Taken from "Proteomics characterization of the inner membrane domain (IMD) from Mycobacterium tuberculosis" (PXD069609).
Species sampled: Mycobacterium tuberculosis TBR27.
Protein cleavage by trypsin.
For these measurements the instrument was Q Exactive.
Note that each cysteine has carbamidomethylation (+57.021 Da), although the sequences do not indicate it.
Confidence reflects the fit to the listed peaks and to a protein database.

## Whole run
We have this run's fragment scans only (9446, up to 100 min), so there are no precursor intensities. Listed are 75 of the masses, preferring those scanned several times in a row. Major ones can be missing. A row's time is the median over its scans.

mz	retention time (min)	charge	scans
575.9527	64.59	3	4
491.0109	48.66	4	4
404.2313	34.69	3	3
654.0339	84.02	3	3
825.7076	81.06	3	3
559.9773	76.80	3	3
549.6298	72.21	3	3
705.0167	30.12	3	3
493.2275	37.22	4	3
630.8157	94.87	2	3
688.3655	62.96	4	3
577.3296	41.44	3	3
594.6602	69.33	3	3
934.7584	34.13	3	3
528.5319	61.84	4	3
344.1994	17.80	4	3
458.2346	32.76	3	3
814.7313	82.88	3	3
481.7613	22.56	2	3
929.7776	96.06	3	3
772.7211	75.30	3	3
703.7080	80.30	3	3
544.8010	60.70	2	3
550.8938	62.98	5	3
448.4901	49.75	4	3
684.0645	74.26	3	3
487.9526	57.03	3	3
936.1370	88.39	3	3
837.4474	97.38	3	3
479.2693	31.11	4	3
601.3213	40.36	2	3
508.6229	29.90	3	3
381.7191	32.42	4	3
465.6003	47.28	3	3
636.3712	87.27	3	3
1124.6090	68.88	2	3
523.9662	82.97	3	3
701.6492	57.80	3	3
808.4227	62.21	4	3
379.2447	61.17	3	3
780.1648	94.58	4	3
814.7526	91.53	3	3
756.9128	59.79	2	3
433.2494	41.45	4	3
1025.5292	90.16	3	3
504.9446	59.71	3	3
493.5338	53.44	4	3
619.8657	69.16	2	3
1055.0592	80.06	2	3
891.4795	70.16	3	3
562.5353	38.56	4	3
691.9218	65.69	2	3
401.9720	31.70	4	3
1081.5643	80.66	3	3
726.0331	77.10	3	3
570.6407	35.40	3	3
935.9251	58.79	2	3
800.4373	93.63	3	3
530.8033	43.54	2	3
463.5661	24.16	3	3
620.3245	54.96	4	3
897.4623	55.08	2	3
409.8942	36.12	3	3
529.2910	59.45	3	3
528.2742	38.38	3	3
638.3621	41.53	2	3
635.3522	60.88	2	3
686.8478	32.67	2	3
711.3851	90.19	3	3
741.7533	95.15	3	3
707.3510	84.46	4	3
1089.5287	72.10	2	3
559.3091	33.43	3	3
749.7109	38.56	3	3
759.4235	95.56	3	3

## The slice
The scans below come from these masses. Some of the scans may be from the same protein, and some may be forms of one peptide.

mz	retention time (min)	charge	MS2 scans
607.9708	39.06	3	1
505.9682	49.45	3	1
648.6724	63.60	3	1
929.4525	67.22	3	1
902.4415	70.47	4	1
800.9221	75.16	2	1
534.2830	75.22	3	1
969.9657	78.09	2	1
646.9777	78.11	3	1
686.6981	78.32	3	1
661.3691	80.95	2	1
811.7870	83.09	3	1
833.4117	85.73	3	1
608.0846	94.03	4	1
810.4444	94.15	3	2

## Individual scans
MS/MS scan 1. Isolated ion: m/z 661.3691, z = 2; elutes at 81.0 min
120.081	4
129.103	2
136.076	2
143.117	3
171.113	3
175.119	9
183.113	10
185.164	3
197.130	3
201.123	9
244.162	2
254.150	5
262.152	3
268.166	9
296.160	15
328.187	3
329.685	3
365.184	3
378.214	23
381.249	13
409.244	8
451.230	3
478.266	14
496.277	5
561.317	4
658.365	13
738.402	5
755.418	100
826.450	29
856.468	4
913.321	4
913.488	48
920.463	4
Proposed peptide: [Gln->pyro-Glu]-QLALSAPPWLSR
Probability correct: 99%
Protein: Multifunctional non-homologous end joining DNA repair protein LigD (ligD, P9WNV3)
Explained peaks: 755.418 y6 | 913.488 y8 | 826.450 y7 | 378.214 y6^2 | 296.160 b3 | 478.266 b5-18 | 381.249 a4 | 658.365 y5 | 183.113 internal-LS-18 | 175.119 y1 | 268.166 a3 | 201.123 internal-LS | 409.244 b4 | 496.277 b5 | 738.402 y6-17 | 561.317 y4 | 197.130 a2 | 262.152 y2

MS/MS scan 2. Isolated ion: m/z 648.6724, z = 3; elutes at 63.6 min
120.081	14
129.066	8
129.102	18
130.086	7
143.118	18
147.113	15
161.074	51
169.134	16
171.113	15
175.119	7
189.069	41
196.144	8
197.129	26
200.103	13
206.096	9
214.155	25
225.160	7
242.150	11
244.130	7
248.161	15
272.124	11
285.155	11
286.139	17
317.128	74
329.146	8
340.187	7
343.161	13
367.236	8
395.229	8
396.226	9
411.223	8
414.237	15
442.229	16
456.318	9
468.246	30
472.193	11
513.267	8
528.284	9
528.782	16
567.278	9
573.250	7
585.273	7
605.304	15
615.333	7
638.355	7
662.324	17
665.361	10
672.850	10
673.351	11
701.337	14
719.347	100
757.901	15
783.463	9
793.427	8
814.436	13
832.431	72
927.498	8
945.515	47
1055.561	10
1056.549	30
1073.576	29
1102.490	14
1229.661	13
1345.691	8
Proposed peptide: GMQLGLDGVQLLGGHGYTK
Probability correct: 50%
Also possible: GMQIGLDGVQLLGGHGYTK (prob. 50%)
Protein: Acyl-CoA dehydrogenase fadE24 (ERS027646_02332, A0A0T9DYC3)
Explained peaks (first sequence): 719.347 y7 | 317.128 b3 | 832.431 y8 | 161.074 a2 | 945.515 y9 | 189.069 b2 | 1056.549 y10-17 | 468.246 y4 | 1073.576 y10 | 214.155 internal-QL-28 | 143.118 internal-LG-28 | 129.102 y1-18 | 286.139 internal-GLD | 662.324 y6 | 528.782 y10-17^2 | 605.304 y5 | 757.901 y15^2 | 248.161 y2 | 171.113 internal-LG | 147.113 y1 | 701.337 y7-18 | 343.161 internal-GLDG | 1229.661 y12 | 814.436 y16^2 | 242.150 internal-QL | 285.155 internal-GVQ | 673.351 y13^2 13C | 272.124 internal-DGV | 1055.561 y10-18 | 672.850 y13^2 | 528.284 y10-18^2 | 411.223 y3 | 927.498 y9-18 | 130.086 y1-17 | 615.333 y12^2

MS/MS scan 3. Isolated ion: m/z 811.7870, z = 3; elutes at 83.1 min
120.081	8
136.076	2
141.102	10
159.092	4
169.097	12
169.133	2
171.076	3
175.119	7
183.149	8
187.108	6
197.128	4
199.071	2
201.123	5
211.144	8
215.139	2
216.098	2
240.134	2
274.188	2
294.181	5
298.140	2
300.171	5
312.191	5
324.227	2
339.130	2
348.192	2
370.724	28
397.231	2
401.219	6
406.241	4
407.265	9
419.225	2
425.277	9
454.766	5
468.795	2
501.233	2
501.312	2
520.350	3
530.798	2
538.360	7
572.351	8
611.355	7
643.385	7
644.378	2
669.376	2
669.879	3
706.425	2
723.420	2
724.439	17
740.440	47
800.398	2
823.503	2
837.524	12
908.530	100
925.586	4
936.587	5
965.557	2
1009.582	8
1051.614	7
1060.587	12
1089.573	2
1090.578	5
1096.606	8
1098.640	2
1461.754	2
Proposed peptide: LPITLWIVDTNASTPAPAANLVR
Probability correct: 99%
Protein: Putative diacylated glycolipid transporter LprF (lprF, P9WK47)
Explained peaks: 908.530 y9 | 740.440 y7 | 370.724 y7^2 | 724.439 b6 | 169.097 internal-PA | 837.524 b7 | 141.102 internal-PA-28 | 425.277 b4 | 407.265 b4-18 | 183.149 a2 | 1096.606 y11 | 211.144 b2 | 572.351 y5 | 1009.582 y10 | 175.119 y1 | 538.360 b5 | 1051.614 b9 | 643.385 y6 | 611.355 internal-PITLW | 401.219 internal-TLW | 936.587 b8 | 294.181 internal-PIT-18 | 312.191 internal-PIT | 454.766 y9^2 | 300.171 internal-LW | 197.128 internal-IT-18 | 159.092 immonium W | 406.241 y8^2 | 520.350 b5-18 | 324.227 b3 | 723.420 y7-17 | 215.139 internal-IT | 501.312 y4 | 240.134 internal-APA | 216.098 internal-TN | 644.378 y6 13C | 706.425 b6-18 | 274.188 y2

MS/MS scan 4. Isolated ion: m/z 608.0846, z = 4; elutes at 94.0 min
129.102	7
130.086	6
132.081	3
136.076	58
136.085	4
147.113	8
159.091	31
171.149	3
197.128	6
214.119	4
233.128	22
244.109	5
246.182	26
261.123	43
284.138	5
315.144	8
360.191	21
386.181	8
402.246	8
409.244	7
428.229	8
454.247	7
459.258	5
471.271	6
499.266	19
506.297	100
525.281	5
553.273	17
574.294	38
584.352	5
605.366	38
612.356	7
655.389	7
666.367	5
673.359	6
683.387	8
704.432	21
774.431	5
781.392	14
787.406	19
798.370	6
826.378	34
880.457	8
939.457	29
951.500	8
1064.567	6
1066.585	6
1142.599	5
Proposed peptide: LGWAALAVGTSHAVLDYVVPYVK
Probability correct: 90%
Protein: Acyl-CoA dehydrogenase fadE24 (ERS027646_02332, A0A0T9DYC3)
Explained peaks: 506.297 y4 | 136.076 immonium Y | 261.123 internal-PY | 605.366 y5 | 159.091 immonium W | 246.182 y2 | 233.128 internal-PY-28 | 704.432 y6 | 360.191 internal-VPY | 499.266 b5 | 147.113 y1 | 428.229 b4 | 386.181 internal-GWAA | 683.387 b7 | 315.144 internal-GWA | 129.102 y1-18 | 409.244 y3 | 655.389 a7 | 612.356 b6 | 471.271 a5 | 197.128 internal-VP | 130.086 y1-17 | 584.352 a6 | 244.109 internal-GW | 459.258 internal-YVVP
Apparently also in the isolation window: FRTEYEIVNVGDINR (3+, m/z 608.98): 402.246 y3 | 574.294 y5 | 673.359 y6 | 787.406 y7 | 826.378 b6 | 939.457 b7

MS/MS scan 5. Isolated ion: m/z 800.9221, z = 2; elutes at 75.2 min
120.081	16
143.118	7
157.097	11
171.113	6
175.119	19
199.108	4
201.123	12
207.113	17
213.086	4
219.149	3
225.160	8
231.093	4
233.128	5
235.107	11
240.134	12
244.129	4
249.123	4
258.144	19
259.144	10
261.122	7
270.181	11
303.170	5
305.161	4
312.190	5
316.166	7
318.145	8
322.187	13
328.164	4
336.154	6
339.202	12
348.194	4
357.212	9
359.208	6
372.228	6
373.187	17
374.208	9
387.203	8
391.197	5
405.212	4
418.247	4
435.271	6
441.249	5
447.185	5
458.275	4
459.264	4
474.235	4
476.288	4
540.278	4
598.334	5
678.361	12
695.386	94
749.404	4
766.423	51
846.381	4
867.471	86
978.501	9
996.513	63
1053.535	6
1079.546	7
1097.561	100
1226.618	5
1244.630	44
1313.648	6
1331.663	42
Proposed peptide: VGLSFTETAPYLFR
Probability correct: 99%
Protein: Uncharacterized protein Rv2574 (Rv2574, P9WL87)
Explained peaks: 1097.561 y9 | 695.386 y5 | 867.471 y7 | 996.513 y8 | 766.423 y6 | 1244.630 y10 | 1331.663 y11 | 258.144 internal-GLS | 175.119 y1 | 207.113 internal-SF-28 | 120.081 immonium F | 322.187 y2 | 339.202 b4-18 | 678.361 y5-17 | 240.134 internal-GLS-18 | 201.123 internal-LS | 270.181 b3 | 157.097 b2 | 235.107 internal-SF | 357.212 b4 | 374.208 internal-PYL | 978.501 y8-18 | 318.145 internal-SFT-18 | 261.122 internal-PY | 1079.546 y9-18 | 143.118 internal-GL-28 | 435.271 y3 | 1313.648 y11-18 | 171.113 internal-GL | 336.154 internal-SFT | 1226.618 y10-18 | 233.128 internal-PY-28 | 598.334 y4 | 405.212 internal-GLSF | 305.161 y2-17 | 213.086 internal-TE-18 | 348.194 internal-LSF | 418.247 y3-17 | 749.404 y6-17 | 249.123 internal-FT | 540.278 y9-18^2 | 231.093 internal-TE

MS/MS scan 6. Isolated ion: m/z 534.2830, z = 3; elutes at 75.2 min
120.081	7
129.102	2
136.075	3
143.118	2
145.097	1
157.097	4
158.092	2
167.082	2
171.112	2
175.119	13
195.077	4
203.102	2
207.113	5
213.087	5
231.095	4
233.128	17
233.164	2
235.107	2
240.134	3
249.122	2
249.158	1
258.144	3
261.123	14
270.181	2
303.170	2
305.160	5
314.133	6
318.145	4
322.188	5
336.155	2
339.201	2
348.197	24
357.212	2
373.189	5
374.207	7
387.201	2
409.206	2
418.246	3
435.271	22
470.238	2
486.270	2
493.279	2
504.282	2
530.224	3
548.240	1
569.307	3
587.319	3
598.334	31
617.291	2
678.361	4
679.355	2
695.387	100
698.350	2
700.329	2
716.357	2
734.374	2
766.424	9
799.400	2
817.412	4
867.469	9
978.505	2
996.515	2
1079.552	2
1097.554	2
Same neutral mass as scan 5, in a different charge state and at about the same time. Recurring here: that scan's y2, y3, y4, y5, y6, y7, y8 and y9.
Proposed peptide: VGLSFTETAPYLFR
Probability correct: 99%
Protein: Uncharacterized protein Rv2574 (Rv2574, P9WL87)
Explained peaks: 695.387 y5 | 598.334 y4 | 348.197 y5^2 | 435.271 y3 | 233.128 internal-PY-28 | 261.123 internal-PY | 175.119 y1 | 867.469 y7 | 766.424 y6 | 120.081 immonium F | 374.207 internal-PYL | 322.188 y2 | 207.113 internal-SF-28 | 213.087 internal-TE-18 | 305.160 y2-17 | 678.361 y5-17 | 157.097 b2 | 817.412 b8-18 | 318.145 internal-SFT-18 | 231.095 internal-TE | 136.075 immonium Y | 258.144 internal-GLS | 587.319 b6-18 | 418.246 y3-17 | 240.134 internal-GLS-18 | 158.092 y1-17 | 235.107 internal-SF | 339.201 b4-18 | 996.515 y8 | 716.357 b7-18 | 129.102 a2 | 270.181 b3 | 1097.554 y9 | 679.355 y5-17 13C | 171.112 internal-GL | 143.118 internal-GL-28 | 504.282 b5 | 249.122 internal-FT | 357.212 b4 | 978.505 y8-18 | 336.155 internal-SFT | 203.102 internal-TE-28 | 734.374 b7 | 486.270 b5-18 | 1079.552 y9-18

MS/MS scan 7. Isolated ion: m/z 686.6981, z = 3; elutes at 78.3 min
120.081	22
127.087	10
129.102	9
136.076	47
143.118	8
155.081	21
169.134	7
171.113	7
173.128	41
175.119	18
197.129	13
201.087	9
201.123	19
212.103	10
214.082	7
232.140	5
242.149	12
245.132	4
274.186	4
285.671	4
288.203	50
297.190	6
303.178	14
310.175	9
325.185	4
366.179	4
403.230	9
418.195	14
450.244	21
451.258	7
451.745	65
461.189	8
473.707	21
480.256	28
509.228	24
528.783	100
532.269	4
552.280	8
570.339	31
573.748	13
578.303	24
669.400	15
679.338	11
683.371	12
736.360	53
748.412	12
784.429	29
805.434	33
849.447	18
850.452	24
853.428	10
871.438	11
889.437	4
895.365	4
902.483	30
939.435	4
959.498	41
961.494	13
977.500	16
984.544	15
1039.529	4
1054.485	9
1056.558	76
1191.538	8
Proposed peptide: SSGVGSLLMGIPGPGGLQFAGR
Probability correct: 99%
Protein: Multifunctional non-homologous end joining DNA repair protein LigD (ligD, P9WNV3)
Explained peaks: 528.783 y11^2 | 1056.558 y11 | 451.745 y9^2 | 959.498 y10 | 173.128 internal-SL-28 | 805.434 y8 | 902.483 y9 | 480.256 y10^2 | 578.303 y5 | 120.081 immonium F | 155.081 internal-PG | 450.244 y4 | 201.123 internal-SL | 175.119 y1 | 303.178 y3 | 748.412 y7 | 242.149 internal-LQ | 683.371 b8-18 | 871.438 b10-18 | 212.103 internal-GPG | 127.087 internal-PG-28 | 143.118 internal-GI-28 | 171.113 internal-GI | 214.082 b3-18 | 232.140 y2 | 325.185 internal-GIPG | 245.132 internal-LM | 366.179 internal-PGPGG | 889.437 b10 | 1039.529 y11-17

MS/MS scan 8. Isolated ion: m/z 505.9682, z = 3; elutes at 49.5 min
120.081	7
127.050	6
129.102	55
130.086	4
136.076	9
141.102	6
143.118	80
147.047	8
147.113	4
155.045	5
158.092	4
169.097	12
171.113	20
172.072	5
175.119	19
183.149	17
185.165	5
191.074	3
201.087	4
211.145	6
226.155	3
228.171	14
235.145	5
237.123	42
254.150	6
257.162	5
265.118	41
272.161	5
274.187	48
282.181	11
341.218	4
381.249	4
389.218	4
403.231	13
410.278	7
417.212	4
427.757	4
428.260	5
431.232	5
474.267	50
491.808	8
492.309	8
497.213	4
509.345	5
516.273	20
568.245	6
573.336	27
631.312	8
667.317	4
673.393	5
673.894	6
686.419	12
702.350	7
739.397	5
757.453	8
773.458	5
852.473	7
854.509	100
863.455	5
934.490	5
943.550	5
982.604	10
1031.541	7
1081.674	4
Proposed peptide: GITYVKPALVAEVR
Probability correct: 99%
Protein: Multifunctional non-homologous end joining DNA repair protein LigD (ligD, P9WNV3)
Explained peaks: 854.509 y8 | 143.118 a2 | 474.267 y4 | 274.187 y2 | 237.123 internal-TY-28 | 265.118 internal-TY | 573.336 y5 | 171.113 b2 | 175.119 y1 | 228.171 internal-VK | 403.231 y3 | 169.097 internal-PA | 686.419 y6 | 282.181 internal-PAL | 982.604 y9 | 136.076 immonium Y | 757.453 y7 | 492.309 y9^2 13C | 491.808 y9^2 | 410.278 internal-KPAL | 254.150 b3-18 | 141.102 internal-PA-28 | 673.894 y12^2 13C | 272.161 b3 | 257.162 y2-17 | 428.260 y8^2 13C | 673.393 y12^2 | 427.757 y8^2 | 1081.674 y10 | 381.249 internal-PALV | 417.212 b4-18 | 201.087 internal-AE | 158.092 y1-17 | 226.155 internal-KP

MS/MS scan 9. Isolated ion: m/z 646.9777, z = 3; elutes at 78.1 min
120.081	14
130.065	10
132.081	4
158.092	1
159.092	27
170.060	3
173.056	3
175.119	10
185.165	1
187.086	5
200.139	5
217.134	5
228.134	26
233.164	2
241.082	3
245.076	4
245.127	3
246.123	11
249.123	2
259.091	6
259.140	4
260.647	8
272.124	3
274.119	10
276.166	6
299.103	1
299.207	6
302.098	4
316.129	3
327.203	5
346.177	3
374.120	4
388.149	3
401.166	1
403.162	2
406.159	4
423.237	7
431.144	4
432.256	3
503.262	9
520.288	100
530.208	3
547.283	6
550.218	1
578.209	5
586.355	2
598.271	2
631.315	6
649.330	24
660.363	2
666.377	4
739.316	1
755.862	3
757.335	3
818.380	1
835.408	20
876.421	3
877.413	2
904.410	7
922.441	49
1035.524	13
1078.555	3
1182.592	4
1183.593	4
Proposed peptide: GGIVGDEEFISWEPFTR
Probability correct: 99%
Protein: Uncharacterized protein Rv2574 (Rv2574, P9WL87)
Explained peaks: 520.288 y4 | 922.441 y7 | 159.092 immonium W | 228.134 b3 | 649.330 y5 | 835.408 y6 | 120.081 immonium F | 1035.524 y8 | 246.123 internal-SW-28 | 175.119 y1 | 274.119 internal-SW | 503.262 y4-17 | 260.647 y4^2 | 904.410 b9 | 423.237 y3 | 276.166 y2 | 631.315 y5-18 | 259.091 internal-EE | 299.207 a4 | 200.139 a3 | 217.134 internal-PF-28 | 327.203 b4 | 245.076 internal-DE | 431.144 internal-GDEE | 1183.593 y9 13C | 406.159 internal-EEF | 374.120 internal-DEE | 1182.592 y9 | 302.098 internal-GDE | 259.140 y2-17 | 388.149 internal-EEF-18 | 272.124 internal-VGD | 316.129 internal-WE | 173.056 internal-GD | 757.335 b8 | 876.421 a9 | 245.127 internal-PF | 241.082 internal-EE-18 | 346.177 internal-PFT | 403.162 internal-SWE | 249.123 internal-FT | 877.413 a9 13C | 158.092 y1-17 | 818.380 y6-17 | 401.166 internal-VGDE

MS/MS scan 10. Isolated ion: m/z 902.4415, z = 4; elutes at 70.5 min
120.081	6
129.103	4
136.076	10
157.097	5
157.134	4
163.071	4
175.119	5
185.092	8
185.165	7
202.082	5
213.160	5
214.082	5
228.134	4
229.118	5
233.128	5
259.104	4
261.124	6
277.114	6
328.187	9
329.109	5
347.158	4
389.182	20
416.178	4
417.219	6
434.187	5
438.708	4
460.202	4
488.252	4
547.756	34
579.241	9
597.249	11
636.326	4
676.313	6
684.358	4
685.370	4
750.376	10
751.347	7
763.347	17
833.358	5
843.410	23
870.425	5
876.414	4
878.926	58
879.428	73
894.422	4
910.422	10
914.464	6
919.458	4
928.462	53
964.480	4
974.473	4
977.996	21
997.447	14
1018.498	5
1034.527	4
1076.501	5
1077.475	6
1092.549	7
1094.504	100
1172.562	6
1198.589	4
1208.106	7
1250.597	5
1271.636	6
Proposed peptide: ALAEDLADHHVVLDGEAVVLDSSGVPSFSQMQNR
Probability correct: 99%
Protein: Multifunctional non-homologous end joining DNA repair protein LigD (ligD, P9WNV3)
Explained peaks: 1094.504 y9 | 879.428 b17^2 13C | 878.926 b17^2 | 928.462 b18^2 | 547.756 y9^2 | 843.410 b16^2 | 977.996 b19^2 | 763.347 y6 | 997.447 y8 | 910.422 y7 | 750.376 b14^2 | 328.187 internal-VLD | 185.092 internal-PS | 185.165 internal-VL-28 | 1271.636 b12 | 676.313 y5 | 1077.475 y9-17 | 1172.562 b11 | 120.081 immonium F | 417.219 y3 | 229.118 internal-DL | 157.097 internal-GV | 213.160 internal-VL | 1076.501 y9-18 | 1250.597 y11 | 175.119 y1 | 1198.589 b24-18^2 | 876.414 y16^2 | 157.134 a2 | 129.103 internal-GV-28 | 684.358 b7 | 636.326 b12^2 | 1034.527 b20^2 | 919.458 b18-18^2

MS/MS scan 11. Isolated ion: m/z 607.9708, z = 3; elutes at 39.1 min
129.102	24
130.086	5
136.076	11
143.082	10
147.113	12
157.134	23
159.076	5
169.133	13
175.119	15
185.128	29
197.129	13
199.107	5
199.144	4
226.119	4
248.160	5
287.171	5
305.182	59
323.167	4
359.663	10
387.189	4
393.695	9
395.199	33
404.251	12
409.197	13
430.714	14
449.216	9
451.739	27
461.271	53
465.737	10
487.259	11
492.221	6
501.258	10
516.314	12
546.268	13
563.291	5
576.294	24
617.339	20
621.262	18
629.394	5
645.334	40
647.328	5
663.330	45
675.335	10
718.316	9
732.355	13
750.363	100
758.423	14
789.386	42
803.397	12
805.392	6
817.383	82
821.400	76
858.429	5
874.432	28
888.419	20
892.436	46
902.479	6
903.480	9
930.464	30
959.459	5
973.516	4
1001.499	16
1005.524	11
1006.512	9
Proposed peptide: GDYREPVLAASSDGVGTK
Probability correct: 99%
Protein: Phosphoribosylformylglycinamidine cyclo-ligase (purM, I6Y4V6)
Explained peaks: 750.363 y8 | 817.383 b7 | 821.400 y9 | 305.182 y3 | 461.271 y5 | 892.436 y10 | 663.330 y7 | 789.386 a7 | 930.464 b8 | 185.128 internal-LA | 874.432 y10-18 | 129.102 y1-18 | 576.294 y6 | 157.134 internal-LA-28 | 621.262 b5 | 1001.499 b9 | 169.133 internal-PV-28 | 546.268 internal-YREP | 197.129 internal-PV | 732.355 y8-18 | 409.197 b7^2 | 147.113 y1 | 803.397 y9-18 | 404.251 y4 | 136.076 immonium Y | 1005.524 y11 | 465.737 b8^2 | 359.663 b6^2 | 143.082 internal-AA | 501.258 b9^2 | 718.316 b6 | 1006.512 y11 13C | 449.216 internal-YRE | 492.221 b4 | 902.479 a8 | 159.076 internal-AS | 130.086 y1-17 | 248.160 y2 | 287.171 y3-18 | 323.167 y7-18^2 | 973.516 a9

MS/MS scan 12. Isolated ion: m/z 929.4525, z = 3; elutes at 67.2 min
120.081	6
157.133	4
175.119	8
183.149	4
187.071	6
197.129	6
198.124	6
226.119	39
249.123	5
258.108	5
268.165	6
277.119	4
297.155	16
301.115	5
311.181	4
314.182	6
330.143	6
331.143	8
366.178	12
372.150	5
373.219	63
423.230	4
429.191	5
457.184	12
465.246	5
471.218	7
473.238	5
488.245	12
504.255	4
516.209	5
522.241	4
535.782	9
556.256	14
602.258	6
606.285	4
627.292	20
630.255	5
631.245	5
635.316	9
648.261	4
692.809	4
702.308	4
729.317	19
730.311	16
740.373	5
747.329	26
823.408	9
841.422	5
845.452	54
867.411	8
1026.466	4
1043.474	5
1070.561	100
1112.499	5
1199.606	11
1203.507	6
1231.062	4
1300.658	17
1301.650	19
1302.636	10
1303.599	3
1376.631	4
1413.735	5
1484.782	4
Proposed peptide: EFAGENVPQACVAITEPQPLFDPTR
Probability correct: 99%
Protein: Acyl-CoA dehydrogenase fadE24 (ERS027646_02332, A0A0T9DYC3)
Explained peaks: 1070.561 y9 | 373.219 y3 | 845.452 y7 | 226.119 internal-PQ | 747.329 b7 | 627.292 internal-PQACVA | 729.317 b7-18 | 1301.650 y11 13C | 1300.658 y11 | 730.311 b7-17 | 297.155 internal-PQA | 556.256 internal-PQACV | 488.245 y4 | 457.184 internal-PQAC | 1199.606 y10 | 1302.636 y11 13C2 | 535.782 y9^2 | 635.316 y5 | 175.119 y1 | 331.143 internal-ACV | 471.218 y4-17 | 198.124 internal-PQ-28 | 1203.507 b11 | 330.143 b3-18 | 120.081 immonium F | 197.129 internal-VP | 187.071 internal-GE | 1413.735 y12 | 473.238 internal-PLFD | 372.150 internal-AGEN | 301.115 internal-GEN | 258.108 internal-AGE | 249.123 a2 | 1043.474 b10 | 516.209 b5-18 | 630.255 b6-18 | 1484.782 y13 | 423.230 y7^2 | 648.261 b6 | 277.119 b2

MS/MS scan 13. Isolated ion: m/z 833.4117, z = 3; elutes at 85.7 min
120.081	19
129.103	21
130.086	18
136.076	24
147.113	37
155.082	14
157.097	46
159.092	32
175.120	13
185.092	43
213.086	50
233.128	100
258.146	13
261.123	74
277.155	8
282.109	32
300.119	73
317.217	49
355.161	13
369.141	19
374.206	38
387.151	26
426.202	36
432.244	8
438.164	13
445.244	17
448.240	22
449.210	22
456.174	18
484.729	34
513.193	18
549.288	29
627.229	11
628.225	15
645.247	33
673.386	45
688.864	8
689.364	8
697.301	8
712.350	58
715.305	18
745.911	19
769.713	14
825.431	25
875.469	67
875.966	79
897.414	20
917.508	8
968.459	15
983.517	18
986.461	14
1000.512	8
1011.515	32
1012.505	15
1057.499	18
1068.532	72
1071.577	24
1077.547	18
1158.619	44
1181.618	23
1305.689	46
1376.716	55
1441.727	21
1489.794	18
Proposed peptide: GPAAESMAVTAAPYIGWLYTTAEK
Probability correct: 99%
Protein: Transporter PPE51 (PPE51, P9WHY3)
Explained peaks: 1068.532 y9 | 712.350 y6 | 374.206 internal-PYI | 147.113 y1 | 426.202 b5 | 159.092 immonium W | 1011.515 y8 | 549.288 y5 | 825.431 y7 | 136.076 immonium Y | 1181.618 y10 | 448.240 y4 | 1441.727 y12 | 129.103 y1-18 | 897.414 b10-18 | 1057.499 b12 | 130.086 y1-17 | 715.305 b8 | 445.244 internal-APYI | 1012.505 y8 13C | 968.459 b11-18 | 155.082 b2 | 986.461 b11 | 258.146 y2-18 | 697.301 b8-18

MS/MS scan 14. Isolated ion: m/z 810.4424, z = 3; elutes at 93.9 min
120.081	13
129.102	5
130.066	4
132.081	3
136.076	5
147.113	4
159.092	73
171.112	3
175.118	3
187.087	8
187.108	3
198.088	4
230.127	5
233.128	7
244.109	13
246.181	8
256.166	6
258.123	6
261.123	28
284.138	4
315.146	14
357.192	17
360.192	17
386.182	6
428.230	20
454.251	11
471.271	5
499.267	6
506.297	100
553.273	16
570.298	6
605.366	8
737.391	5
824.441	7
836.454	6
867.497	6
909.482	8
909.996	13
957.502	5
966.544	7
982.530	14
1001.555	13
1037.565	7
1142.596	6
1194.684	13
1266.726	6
The same neutral mass as scan 4, at another charge and at about the same time. The peaks in common include that scan's b4, b5, y1, y2, y4 and y5.
Proposed peptide: LGWAALAVGTSHAVLDYVVPYVK
Probability correct: 99%
Protein: Acyl-CoA dehydrogenase fadE24 (ERS027646_02332, A0A0T9DYC3)
Explained peaks: 506.297 y4 | 159.092 immonium W | 261.123 internal-PY | 428.230 b4 | 360.192 internal-VPY | 357.192 b3 | 982.530 y8 | 315.146 internal-GWA | 1001.555 y19^2 | 244.109 internal-GW | 1194.684 y10 | 605.366 y5 | 246.181 y2 | 233.128 internal-PY-28 | 824.441 y15^2 | 256.166 internal-AAL | 386.182 internal-GWAA | 258.123 internal-WA | 867.497 y7 | 499.267 b5 | 136.076 immonium Y | 230.127 internal-WA-28 | 471.271 a5 | 129.102 y1-18 | 147.113 y1 | 171.112 b2

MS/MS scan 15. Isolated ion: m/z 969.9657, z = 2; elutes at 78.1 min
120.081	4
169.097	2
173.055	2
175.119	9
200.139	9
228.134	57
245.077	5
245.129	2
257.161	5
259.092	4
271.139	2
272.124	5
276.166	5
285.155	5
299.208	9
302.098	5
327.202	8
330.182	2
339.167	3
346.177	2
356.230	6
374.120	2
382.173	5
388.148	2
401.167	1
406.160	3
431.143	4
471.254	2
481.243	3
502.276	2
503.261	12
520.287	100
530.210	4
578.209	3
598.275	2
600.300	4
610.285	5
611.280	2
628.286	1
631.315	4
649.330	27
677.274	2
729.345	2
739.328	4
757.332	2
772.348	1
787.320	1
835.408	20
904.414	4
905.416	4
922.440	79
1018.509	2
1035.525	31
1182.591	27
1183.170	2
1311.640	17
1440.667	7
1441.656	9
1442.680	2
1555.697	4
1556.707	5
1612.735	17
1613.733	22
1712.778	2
The same neutral mass as scan 9, at another charge and at about the same time. Shared peaks include scan 9's y1, y2, y4, y5, y6, y7, y8 and y9.
Proposed peptide: GGIVGDEEFISWEPFTR
Probability correct: 99%
Protein: Uncharacterized protein Rv2574 (Rv2574, P9WL87)
Explained peaks: 520.287 y4 | 922.440 y7 | 228.134 b3 | 1035.525 y8 | 649.330 y5 | 1182.591 y9 | 1613.733 y13 13C | 835.408 y6 | 1612.735 y13 | 1311.640 y10 | 503.261 y4-17 | 200.139 a3 | 175.119 y1 | 1441.656 y11 13C | 299.208 a4 | 327.202 b4 | 1440.667 y11 | 276.166 y2 | 272.124 internal-VGD | 1556.707 y12 13C | 302.098 internal-GDE | 245.077 internal-DE | 610.285 b7-18 | 631.315 y5-18 | 739.328 b8-18 | 431.143 internal-GDEE | 259.092 internal-EE | 120.081 immonium F | 905.416 y7-17 | 1555.697 y12 | 406.160 internal-EEF | 481.243 b6-18 | 757.332 b8 | 502.276 y4-18 | 729.345 a8 | 388.148 internal-EEF-18 | 1442.680 y11 13C2 | 374.120 internal-DEE | 245.129 internal-PF | 346.177 internal-PFT | 173.055 internal-GD | 611.280 b7-18 13C | 401.167 internal-VGDE

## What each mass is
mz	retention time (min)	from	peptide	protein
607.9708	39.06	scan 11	GDYREPVLAASSDGVGTK	purM
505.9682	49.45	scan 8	GITYVKPALVAEVR	ligD
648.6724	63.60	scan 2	GMQLGLDGVQLLGGHGYTK (I or L uncertain)	Acyl-CoA dehydrogenase fadE24 (A0A0T9DYC3)
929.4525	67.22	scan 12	EFAGENVPQACVAITEPQPLFDPTR	Acyl-CoA dehydrogenase fadE24 (A0A0T9DYC3)
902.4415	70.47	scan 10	ALAEDLADHHVVLDGEAVVLDSSGVPSFSQMQNR	ligD
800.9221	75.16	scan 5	VGLSFTETAPYLFR	Rv2574
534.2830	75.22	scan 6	VGLSFTETAPYLFR	Rv2574
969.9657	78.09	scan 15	GGIVGDEEFISWEPFTR	Rv2574
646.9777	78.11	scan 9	GGIVGDEEFISWEPFTR	Rv2574
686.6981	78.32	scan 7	SSGVGSLLMGIPGPGGLQFAGR	ligD
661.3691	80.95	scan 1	[Gln->pyro-Glu]-QLALSAPPWLSR	ligD
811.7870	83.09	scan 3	LPITLWIVDTNASTPAPAANLVR	lprF
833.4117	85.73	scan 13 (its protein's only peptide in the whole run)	GPAAESMAVTAAPYIGWLYTTAEK	PPE51 (rests on one peptide)
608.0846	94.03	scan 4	LGWAALAVGTSHAVLDYVVPYVK	Acyl-CoA dehydrogenase fadE24 (A0A0T9DYC3)
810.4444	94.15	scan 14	LGWAALAVGTSHAVLDYVVPYVK	Acyl-CoA dehydrogenase fadE24 (A0A0T9DYC3)

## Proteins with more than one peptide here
- Scans 1, 7, 8 and 10: 4 peptides of Multifunctional non-homologous end joining DNA repair protein LigD (ligD, P9WNV3). These scans cover residues 67-78, 515-548, 657-678 and 716-729 of its 759 residues.
- Scans 2, 4, 12 and 14: 3 peptides of Acyl-CoA dehydrogenase fadE24 (ERS027646_02332, A0A0T9DYC3). These scans cover residues 218-242, 344-366 and 427-445 of its 468 residues.
- Scans 5, 6, 9 and 15: 2 peptides of Uncharacterized protein Rv2574 (Rv2574, P9WL87). These scans cover residues 7-20 and 72-88 of its 167 residues.